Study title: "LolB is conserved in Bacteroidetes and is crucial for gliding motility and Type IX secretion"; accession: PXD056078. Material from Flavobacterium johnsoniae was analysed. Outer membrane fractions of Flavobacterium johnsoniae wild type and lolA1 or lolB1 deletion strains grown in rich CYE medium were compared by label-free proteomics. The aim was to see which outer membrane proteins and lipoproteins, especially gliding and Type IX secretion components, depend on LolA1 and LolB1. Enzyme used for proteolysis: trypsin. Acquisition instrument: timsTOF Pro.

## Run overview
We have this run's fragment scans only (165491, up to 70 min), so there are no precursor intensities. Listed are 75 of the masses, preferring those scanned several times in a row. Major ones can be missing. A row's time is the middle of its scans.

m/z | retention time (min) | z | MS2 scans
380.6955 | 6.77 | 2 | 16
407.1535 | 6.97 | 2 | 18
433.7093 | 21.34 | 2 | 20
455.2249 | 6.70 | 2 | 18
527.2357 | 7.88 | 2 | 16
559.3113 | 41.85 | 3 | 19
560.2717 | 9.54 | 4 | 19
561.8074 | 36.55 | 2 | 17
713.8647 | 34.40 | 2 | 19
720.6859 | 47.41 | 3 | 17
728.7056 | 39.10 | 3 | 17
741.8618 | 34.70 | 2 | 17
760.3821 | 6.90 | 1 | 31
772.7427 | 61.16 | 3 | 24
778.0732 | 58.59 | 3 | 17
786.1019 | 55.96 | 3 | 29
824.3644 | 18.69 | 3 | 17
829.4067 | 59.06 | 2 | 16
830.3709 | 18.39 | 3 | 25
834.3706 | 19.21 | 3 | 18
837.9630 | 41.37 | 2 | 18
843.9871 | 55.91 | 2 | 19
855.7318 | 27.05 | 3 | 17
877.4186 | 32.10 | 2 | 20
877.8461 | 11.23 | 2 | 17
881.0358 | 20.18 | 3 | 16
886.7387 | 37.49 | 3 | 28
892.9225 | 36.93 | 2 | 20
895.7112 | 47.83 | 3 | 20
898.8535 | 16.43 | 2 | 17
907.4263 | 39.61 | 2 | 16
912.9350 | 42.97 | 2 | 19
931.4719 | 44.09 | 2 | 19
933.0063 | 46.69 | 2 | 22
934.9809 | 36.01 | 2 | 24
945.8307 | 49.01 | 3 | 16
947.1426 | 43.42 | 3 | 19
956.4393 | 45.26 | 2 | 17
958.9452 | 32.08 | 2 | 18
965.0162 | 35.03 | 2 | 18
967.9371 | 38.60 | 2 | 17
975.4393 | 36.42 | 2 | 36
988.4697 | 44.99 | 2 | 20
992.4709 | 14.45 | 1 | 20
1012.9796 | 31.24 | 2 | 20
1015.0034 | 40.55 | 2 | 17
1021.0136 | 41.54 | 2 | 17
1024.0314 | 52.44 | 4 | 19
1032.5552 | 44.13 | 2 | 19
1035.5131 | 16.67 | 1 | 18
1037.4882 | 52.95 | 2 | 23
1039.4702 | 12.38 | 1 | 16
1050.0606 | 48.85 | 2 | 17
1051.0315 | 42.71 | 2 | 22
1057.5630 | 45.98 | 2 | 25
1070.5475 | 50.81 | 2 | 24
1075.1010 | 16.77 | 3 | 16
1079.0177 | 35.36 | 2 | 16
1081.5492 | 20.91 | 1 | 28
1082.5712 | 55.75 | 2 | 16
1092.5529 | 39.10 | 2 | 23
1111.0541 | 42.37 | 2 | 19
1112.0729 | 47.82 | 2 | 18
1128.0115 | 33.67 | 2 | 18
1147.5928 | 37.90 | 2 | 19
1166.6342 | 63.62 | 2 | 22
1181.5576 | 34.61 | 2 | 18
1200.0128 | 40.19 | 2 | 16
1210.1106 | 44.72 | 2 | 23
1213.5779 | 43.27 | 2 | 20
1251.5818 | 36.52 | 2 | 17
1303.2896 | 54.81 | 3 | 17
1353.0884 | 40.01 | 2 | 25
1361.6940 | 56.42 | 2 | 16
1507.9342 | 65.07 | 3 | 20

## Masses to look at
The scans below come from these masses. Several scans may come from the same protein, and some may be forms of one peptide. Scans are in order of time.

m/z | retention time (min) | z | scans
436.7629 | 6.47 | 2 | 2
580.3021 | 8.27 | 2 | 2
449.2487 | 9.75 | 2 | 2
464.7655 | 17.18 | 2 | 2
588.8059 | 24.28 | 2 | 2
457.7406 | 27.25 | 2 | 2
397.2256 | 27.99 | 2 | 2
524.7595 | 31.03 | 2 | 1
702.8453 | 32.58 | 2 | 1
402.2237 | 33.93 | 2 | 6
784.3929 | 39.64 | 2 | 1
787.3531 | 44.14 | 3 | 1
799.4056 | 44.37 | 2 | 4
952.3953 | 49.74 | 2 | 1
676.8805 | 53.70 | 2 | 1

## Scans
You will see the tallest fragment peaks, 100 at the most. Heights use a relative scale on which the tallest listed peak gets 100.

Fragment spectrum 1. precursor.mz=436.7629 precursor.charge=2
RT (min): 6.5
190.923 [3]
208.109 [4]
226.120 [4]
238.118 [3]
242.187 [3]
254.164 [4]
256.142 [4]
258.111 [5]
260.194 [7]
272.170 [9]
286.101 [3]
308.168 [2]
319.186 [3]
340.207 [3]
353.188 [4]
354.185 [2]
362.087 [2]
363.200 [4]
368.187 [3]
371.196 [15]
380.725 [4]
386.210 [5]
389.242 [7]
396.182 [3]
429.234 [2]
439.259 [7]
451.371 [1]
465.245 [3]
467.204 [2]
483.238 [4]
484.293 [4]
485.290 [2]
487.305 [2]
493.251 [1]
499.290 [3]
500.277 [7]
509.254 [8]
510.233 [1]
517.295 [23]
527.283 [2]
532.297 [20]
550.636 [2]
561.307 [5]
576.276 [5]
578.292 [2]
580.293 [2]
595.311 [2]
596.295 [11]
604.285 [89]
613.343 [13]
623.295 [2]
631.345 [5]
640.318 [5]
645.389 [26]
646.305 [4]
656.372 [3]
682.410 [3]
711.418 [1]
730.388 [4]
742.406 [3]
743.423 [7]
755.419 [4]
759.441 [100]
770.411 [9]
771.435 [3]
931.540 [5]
Suggested sequence: INKQELK, 0.85
Protein: HD domain-containing protein (SAMN05444388_102504, A0A1M5JFB9)
Peaks accounted for:
759.44,y6
645.39,y5
517.30,y4
596.30,b5-NH3
500.28,y4-NH3
260.19,y2
389.24,y3
484.29,b4
242.19,y2-H2O
742.41,y6-NH3
499.29,y4-H2O
595.31,b5-H2O

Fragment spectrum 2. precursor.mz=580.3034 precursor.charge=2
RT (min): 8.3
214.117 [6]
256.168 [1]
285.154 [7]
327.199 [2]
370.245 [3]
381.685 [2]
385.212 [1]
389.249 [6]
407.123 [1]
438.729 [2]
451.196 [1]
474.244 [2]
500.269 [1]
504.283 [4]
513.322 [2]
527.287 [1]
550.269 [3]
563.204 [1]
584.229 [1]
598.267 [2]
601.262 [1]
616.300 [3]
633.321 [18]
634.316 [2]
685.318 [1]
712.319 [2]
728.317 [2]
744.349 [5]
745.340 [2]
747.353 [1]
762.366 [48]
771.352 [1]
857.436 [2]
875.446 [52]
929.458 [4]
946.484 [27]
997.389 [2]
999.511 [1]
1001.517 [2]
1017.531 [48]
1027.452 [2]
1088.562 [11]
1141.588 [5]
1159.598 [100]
Suggested sequence: AAAAIEEDNKK, 0.99
Protein: HD domain-containing protein (SAMN05444388_102504, A0A1M5JFB9)
Peaks accounted for:
1159.60,prec
875.45,y7
762.37,y6
1017.53,y9
946.48,y8
633.32,y5
1088.56,y10
285.15,b4
389.25,y3
214.12,b3
744.35,y6-H2O
929.46,y8-NH3
504.28,y4
616.30,y5-NH3
381.69,y6(2+)
745.34,y6-NH3
857.44,y7-H2O
999.51,y9-H2O
527.29,b6
256.17,internal AAI
771.35,b8

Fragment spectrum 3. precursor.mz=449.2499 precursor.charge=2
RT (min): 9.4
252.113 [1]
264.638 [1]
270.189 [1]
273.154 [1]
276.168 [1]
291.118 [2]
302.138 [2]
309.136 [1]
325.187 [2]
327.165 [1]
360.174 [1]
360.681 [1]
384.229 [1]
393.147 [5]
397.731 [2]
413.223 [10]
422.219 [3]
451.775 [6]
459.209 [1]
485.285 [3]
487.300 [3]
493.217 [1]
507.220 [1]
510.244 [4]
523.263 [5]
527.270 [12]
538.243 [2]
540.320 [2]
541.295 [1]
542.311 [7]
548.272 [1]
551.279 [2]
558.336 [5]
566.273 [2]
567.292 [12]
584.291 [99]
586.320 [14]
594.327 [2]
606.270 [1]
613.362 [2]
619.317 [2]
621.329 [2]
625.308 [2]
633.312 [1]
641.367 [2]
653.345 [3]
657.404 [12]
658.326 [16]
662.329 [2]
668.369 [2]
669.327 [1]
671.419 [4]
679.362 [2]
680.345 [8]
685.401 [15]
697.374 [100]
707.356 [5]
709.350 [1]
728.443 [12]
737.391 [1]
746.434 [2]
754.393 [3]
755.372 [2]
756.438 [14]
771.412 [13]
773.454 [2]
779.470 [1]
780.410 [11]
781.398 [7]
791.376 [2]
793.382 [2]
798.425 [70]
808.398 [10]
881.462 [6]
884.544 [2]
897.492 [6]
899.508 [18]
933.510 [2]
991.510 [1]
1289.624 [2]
Suggested sequence: VTLGNHTR, 0.99
Protein: HD domain-containing protein (SAMN05444388_102504, A0A1M5JFB9)
Peaks accounted for:
697.37,y6
584.29,y5
798.43,y7
527.27,y4
780.41,y7-H2O
413.22,y3
680.35,y6-NH3
781.40,y7-NH3
897.49,prec
510.24,y4-NH3
422.22,internal LGNH
679.36,y6-H2O
566.27,y5-H2O
276.17,y2

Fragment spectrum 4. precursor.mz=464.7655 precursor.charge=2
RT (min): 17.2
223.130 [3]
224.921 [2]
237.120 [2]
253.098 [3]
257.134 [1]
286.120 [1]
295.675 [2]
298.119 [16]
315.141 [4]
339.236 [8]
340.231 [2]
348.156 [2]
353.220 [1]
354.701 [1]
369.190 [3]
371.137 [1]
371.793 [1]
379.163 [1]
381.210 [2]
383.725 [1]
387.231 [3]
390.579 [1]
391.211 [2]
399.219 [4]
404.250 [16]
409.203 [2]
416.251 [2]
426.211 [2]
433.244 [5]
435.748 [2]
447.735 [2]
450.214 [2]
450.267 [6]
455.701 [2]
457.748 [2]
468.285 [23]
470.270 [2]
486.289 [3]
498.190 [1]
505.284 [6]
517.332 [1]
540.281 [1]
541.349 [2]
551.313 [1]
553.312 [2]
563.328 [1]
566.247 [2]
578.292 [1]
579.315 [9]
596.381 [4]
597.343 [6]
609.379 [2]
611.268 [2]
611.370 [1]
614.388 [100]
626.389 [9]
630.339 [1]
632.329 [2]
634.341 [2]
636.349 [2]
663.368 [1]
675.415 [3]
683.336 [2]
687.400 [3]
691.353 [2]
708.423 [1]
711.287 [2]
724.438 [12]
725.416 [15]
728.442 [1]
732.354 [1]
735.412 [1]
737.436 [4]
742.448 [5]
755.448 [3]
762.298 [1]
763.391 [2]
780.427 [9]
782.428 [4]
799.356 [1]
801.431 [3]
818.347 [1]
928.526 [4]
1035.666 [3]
Suggested sequence: WQPLKEK, 0.99
Protein: HD domain-containing protein (SAMN05444388_102504, A0A1M5JFB9)
Peaks accounted for:
614.39,y5
468.29,internal PLKE
298.12,b2-NH3
404.25,y3
725.42,y6-NH3
724.44,y6-H2O
742.45,y6
315.14,b2
928.53,prec
596.38,y5-H2O
782.43,b6
387.23,y3-NH3
636.35,b5-NH3
517.33,y4

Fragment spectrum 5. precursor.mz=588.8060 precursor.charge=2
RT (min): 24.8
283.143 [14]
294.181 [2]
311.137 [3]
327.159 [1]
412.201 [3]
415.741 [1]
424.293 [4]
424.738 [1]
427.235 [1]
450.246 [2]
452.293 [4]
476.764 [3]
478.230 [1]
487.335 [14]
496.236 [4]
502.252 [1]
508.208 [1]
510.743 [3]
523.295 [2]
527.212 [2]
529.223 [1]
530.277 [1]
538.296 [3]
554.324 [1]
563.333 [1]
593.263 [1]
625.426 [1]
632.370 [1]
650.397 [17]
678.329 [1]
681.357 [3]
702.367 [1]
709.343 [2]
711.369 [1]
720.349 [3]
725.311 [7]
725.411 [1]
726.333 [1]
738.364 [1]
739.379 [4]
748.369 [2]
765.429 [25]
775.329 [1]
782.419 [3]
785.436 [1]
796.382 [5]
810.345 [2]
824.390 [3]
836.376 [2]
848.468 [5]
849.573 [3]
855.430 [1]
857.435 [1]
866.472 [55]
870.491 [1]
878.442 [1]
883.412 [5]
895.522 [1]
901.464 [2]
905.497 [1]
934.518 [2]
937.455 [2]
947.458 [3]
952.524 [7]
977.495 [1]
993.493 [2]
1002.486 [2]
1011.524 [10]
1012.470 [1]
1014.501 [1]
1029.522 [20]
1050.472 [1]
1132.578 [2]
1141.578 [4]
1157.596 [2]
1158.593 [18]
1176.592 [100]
Suggested sequence: FYTDYALRK, 0.99
Protein: HD domain-containing protein (SAMN05444388_102504, A0A1M5JFB9)
Peaks accounted for:
866.47,y7
765.43,y6
1029.52,y8
650.40,y5
487.34,y4
283.14,a2
1011.52,y8-H2O
848.47,y7-H2O
311.14,b2
527.21,b4
424.74,y7-H2O(2+)

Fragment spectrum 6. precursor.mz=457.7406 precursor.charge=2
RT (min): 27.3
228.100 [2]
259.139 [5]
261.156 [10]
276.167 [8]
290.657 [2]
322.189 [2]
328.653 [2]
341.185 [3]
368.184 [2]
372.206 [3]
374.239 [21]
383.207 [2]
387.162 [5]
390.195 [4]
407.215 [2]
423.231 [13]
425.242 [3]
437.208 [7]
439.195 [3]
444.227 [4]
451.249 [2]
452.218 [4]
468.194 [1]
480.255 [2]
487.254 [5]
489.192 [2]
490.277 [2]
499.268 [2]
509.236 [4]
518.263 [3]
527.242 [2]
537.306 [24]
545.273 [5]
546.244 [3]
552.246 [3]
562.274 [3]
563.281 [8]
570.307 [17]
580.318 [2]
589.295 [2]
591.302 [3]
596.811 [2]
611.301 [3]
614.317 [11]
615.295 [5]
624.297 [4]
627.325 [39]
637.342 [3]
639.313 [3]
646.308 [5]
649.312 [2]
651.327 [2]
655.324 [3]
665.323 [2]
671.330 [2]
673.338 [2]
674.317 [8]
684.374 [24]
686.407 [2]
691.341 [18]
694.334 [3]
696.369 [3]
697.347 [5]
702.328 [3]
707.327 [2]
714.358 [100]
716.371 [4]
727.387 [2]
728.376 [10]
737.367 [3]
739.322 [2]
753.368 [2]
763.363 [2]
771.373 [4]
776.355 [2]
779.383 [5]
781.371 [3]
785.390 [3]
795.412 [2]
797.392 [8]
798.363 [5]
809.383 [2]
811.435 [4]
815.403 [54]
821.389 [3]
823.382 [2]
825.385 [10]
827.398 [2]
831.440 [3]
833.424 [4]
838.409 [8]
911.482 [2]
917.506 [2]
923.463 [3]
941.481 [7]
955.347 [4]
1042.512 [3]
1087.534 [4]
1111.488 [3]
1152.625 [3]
Suggested sequence: VTSGFFTR, 0.99
Protein: HD domain-containing protein (SAMN05444388_102504, A0A1M5JFB9)
Peaks accounted for:
714.36,y6
815.40,y7
627.33,y5
570.31,y4
423.23,y3
797.39,y7-H2O
276.17,y2
259.14,y2-NH3
439.20,internal SGFF
639.31,b6

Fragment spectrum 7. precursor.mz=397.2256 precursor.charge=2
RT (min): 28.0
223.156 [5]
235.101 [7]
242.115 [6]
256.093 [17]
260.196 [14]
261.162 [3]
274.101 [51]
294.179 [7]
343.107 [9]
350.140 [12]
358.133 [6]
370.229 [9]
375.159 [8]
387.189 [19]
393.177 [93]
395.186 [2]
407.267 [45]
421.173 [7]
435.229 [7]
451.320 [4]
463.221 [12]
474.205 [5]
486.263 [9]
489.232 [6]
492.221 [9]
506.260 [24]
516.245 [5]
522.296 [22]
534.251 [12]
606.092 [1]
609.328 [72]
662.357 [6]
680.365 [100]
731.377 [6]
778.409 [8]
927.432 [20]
Suggested sequence: IASDFLK, 0.99
Protein: HD domain-containing protein (SAMN05444388_102504, A0A1M5JFB9)
Peaks accounted for:
680.37,y6
609.33,y5
407.27,y3
506.26,a5
522.30,y4
387.19,b4
260.20,y2
534.25,b5
463.22,internal SDFL
421.17,internal ASDF
662.36,y6-H2O
516.25,b5-H2O
261.16,internal FL

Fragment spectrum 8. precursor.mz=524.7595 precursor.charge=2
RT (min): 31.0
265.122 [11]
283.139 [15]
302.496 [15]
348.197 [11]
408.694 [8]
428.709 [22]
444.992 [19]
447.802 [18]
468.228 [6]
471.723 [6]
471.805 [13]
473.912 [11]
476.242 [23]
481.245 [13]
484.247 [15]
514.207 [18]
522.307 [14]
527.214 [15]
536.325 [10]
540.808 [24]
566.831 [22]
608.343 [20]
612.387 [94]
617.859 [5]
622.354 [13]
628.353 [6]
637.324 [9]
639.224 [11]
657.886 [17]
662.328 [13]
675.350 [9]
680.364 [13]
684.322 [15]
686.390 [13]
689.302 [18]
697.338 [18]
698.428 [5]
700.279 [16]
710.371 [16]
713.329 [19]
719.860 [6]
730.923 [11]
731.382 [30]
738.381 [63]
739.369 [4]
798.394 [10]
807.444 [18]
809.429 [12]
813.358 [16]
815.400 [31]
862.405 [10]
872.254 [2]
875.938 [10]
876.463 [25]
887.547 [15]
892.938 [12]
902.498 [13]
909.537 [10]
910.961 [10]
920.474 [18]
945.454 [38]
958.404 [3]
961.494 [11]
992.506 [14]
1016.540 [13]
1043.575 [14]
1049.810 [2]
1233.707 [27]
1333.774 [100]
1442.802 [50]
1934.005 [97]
Relative to scan 5, the neutral mass is about 128.09 Da lighter. Shared peaks include that scan's b4. Moved by the same mass: scan 5's y5 to 522.31 (y4 here), y6 to 637.32 (y5 here), y7 to 738.38 (y6 here).
Suggested sequence: FYTDYALR, 0.90
Protein: HD domain-containing protein (SAMN05444388_102504, A0A1M5JFB9)
Peaks accounted for:
738.38,y6
527.21,b4
283.14,a2
522.31,y4
637.32,y5

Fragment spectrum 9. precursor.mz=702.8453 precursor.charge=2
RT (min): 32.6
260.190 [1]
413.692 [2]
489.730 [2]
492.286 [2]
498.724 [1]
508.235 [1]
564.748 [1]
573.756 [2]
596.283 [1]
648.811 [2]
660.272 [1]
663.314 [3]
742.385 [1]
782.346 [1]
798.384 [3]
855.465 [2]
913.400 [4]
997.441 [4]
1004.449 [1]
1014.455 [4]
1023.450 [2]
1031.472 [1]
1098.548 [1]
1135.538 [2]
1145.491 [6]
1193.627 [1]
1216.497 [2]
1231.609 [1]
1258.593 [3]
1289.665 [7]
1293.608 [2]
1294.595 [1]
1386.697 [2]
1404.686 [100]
Suggested sequence: DRDYLYSTMIK, 0.99
Protein: HD domain-containing protein (SAMN05444388_102504, A0A1M5JFB9)
Peaks accounted for:
1404.69,prec
1289.67,y10
1145.49,b9
913.40,b7
997.44,b8-NH3
1014.46,b8
1258.59,b10
663.31,b5
492.29,y4
413.69,b6(2+)
855.47,y7
742.39,y6
564.75,b9-NH3(2+)
498.72,b8-H2O(2+)

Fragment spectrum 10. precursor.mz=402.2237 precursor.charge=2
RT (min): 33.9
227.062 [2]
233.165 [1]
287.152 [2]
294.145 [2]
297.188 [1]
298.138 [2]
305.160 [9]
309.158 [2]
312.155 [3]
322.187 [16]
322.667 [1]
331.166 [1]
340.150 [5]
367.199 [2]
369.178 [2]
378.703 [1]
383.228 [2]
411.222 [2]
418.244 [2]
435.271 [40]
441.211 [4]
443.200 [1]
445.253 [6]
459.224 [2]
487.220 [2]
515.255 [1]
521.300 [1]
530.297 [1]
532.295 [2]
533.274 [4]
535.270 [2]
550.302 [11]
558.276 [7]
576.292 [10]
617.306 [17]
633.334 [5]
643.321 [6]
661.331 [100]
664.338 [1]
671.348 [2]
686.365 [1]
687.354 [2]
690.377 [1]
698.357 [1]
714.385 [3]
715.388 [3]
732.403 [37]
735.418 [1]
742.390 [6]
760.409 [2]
Suggested sequence: GIDT(-h2o)LFR, 0.50; alternatively GID(-h2o)TLFR, 0.35
The fragments leave the site open.
Protein: HD domain-containing protein (SAMN05444388_102504, A0A1M5JFB9)
Peaks accounted for (first sequence):
435.27,y3
322.19,y2
305.16,y2-NH3
633.33,y5
312.16,internal IDT(-h2o)
294.15,internal IDT(-h2o)-H2O
369.18,b4
418.24,y3-NH3
459.22,internal DT(-h2o)LF

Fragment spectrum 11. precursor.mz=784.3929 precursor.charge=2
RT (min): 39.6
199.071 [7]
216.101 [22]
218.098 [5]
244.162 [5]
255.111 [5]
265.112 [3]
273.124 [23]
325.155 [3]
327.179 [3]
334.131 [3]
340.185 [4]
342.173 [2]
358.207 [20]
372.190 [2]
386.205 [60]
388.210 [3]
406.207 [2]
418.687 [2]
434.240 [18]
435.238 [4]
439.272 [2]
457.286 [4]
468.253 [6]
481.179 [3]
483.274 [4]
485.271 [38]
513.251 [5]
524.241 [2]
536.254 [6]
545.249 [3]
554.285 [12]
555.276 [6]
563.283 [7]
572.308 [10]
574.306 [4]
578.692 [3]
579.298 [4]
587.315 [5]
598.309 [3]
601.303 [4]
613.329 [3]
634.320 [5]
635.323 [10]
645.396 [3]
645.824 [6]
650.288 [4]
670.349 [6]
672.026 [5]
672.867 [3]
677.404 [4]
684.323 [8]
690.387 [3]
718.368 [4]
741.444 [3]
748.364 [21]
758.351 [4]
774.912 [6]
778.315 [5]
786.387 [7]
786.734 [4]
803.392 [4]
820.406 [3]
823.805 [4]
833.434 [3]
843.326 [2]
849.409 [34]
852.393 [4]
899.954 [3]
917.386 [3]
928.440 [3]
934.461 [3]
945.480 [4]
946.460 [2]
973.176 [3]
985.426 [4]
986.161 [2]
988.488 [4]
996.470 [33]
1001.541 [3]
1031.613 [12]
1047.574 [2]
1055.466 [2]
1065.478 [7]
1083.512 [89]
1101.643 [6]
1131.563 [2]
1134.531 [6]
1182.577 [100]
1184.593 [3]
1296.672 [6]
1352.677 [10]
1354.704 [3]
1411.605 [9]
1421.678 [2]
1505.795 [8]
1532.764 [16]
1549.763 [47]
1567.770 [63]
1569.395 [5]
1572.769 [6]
Suggested sequence: NTGIVSFTNAEWTK, 0.99
Protein: HD domain-containing protein (SAMN05444388_102504, A0A1M5JFB9)
Peaks accounted for:
1182.58,y10
1083.51,y9
1567.77,prec
386.21,b4
485.27,b5
849.41,y7
996.47,y8
273.12,b3
216.10,b2
748.36,y6
358.21,a4
434.24,y3
554.29,b6-H2O
572.31,b6
1352.68,y12
563.28,y4
199.07,b2-NH3
468.25,b5-NH3
555.28,b6-NH3
1134.53,b11
255.11,b3-H2O
634.32,y5
718.37,y13-H2O(2+)
803.39,b8-NH3
988.49,b10-NH3
820.41,b8
934.46,b9
1421.68,b13

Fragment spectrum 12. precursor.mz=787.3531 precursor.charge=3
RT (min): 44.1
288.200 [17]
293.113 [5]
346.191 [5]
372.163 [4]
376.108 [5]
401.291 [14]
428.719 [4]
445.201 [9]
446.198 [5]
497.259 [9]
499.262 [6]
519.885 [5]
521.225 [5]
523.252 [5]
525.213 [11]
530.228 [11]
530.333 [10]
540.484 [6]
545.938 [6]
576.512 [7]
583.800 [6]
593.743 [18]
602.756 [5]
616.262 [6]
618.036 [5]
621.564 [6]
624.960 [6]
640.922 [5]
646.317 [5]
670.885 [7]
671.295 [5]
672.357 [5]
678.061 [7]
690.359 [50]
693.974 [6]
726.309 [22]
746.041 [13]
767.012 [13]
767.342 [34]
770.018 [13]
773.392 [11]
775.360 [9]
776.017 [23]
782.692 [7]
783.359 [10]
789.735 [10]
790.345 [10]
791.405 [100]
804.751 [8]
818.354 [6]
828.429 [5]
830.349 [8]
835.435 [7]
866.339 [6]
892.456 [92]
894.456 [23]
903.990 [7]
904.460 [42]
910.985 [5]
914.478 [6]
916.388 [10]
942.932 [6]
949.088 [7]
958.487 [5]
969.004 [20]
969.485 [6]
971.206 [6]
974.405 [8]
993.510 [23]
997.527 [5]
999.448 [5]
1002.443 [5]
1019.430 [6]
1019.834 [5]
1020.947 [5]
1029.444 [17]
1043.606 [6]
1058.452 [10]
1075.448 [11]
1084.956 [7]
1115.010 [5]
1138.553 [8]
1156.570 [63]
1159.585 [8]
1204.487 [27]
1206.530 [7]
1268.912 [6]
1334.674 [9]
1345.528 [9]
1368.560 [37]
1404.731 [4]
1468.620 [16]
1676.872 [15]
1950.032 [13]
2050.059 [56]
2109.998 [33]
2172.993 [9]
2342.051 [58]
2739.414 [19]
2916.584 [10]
Suggested sequence: DADYAHLMGTEYTTTC(cam)ELLR, 0.99
Protein: HD domain-containing protein (SAMN05444388_102504, A0A1M5JFB9)
Peaks accounted for:
791.41,y6
892.46,y7
1156.57,y9
690.36,y5
1204.49,b11
993.51,y8
593.74,b11-H2O(2+)
288.20,y2
1468.62,b13
401.29,y3
1075.45,b10
773.39,y6-H2O
530.33,y4
497.26,y8(2+)
974.41,b9
1138.55,y9-H2O
672.36,y5-H2O
602.76,b11(2+)

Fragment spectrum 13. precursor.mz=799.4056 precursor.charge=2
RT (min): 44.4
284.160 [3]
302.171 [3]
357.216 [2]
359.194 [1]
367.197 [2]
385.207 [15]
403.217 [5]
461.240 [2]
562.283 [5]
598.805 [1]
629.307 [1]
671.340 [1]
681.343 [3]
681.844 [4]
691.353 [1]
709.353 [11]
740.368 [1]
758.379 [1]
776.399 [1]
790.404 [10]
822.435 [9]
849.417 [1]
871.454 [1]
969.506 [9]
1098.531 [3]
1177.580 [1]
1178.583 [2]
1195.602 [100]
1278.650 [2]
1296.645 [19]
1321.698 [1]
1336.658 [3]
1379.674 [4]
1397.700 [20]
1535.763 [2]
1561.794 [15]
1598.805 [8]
Suggested sequence: no peptide assigned

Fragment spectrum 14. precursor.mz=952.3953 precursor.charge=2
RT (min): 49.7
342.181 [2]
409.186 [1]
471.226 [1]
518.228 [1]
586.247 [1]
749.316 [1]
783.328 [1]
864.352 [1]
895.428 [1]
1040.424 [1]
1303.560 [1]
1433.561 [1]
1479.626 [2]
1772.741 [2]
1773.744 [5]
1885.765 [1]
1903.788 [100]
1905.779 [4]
Suggested sequence: MPLEDYDWAMNEMMK, 0.90
Protein: HD domain-containing protein (SAMN05444388_102504, A0A1M5JFB9)
Peaks accounted for:
1773.74,y14 M+1
1772.74,y14
342.18,b3
586.25,b5
1040.42,y8
1433.56,y11
864.35,b7
749.32,b6
783.33,y6
409.19,y3
471.23,b4

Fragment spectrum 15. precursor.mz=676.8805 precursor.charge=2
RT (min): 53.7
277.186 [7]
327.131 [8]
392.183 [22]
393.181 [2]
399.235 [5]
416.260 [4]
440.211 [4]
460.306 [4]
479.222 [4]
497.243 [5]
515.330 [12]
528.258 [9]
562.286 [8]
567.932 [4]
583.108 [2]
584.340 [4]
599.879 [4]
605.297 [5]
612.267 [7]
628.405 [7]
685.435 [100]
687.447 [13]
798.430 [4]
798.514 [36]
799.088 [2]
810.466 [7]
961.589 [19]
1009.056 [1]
Suggested sequence: DLYYLGLVLQR, 0.99
Protein: HD domain-containing protein (SAMN05444388_102504, A0A1M5JFB9)
Peaks accounted for:
685.44,y6
798.51,y7
392.18,b3
961.59,y8
515.33,y4
327.13,internal YY
628.41,y5
399.24,y3-NH3
497.24,internal YYLG
416.26,y3

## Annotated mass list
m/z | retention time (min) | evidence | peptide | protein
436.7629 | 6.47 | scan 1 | INKQELK | HD domain-containing protein (A0A1M5JFB9)
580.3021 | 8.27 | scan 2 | AAAAIEEDNKK | HD domain-containing protein (A0A1M5JFB9)
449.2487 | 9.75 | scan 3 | VTLGNHTR | HD domain-containing protein (A0A1M5JFB9)
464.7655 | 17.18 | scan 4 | WQPLKEK | HD domain-containing protein (A0A1M5JFB9)
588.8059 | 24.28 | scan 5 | FYTDYALRK | HD domain-containing protein (A0A1M5JFB9)
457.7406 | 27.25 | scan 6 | VTSGFFTR | HD domain-containing protein (A0A1M5JFB9)
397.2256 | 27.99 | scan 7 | IASDFLK | HD domain-containing protein (A0A1M5JFB9)
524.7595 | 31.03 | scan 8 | FYTDYALR | HD domain-containing protein (A0A1M5JFB9)
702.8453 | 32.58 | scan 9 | DRDYLYSTMIK | HD domain-containing protein (A0A1M5JFB9)
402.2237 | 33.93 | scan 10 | GIDT(-h2o)LFR (site uncertain) | HD domain-containing protein (A0A1M5JFB9)
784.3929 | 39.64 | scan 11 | NTGIVSFTNAEWTK | HD domain-containing protein (A0A1M5JFB9)
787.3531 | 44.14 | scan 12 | DADYAHLMGTEYTTTC(cam)ELLR | HD domain-containing protein (A0A1M5JFB9)
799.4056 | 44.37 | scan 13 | unlabelled | -
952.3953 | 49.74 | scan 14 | MPLEDYDWAMNEMMK | HD domain-containing protein (A0A1M5JFB9)
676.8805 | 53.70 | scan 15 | DLYYLGLVLQR | HD domain-containing protein (A0A1M5JFB9)

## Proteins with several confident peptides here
- Scans 1, 2, 3, 4, 5, 6, 7, 8, 9, 10, 11, 12, 14 and 15: 14 peptides of HD domain-containing protein (SAMN05444388_102504, A0A1M5JFB9). These scans cover residues 80-86, 121-140, 145-158, 170-185, 194-211, 220-234, 299-306 and 325-361 of its 391 residues.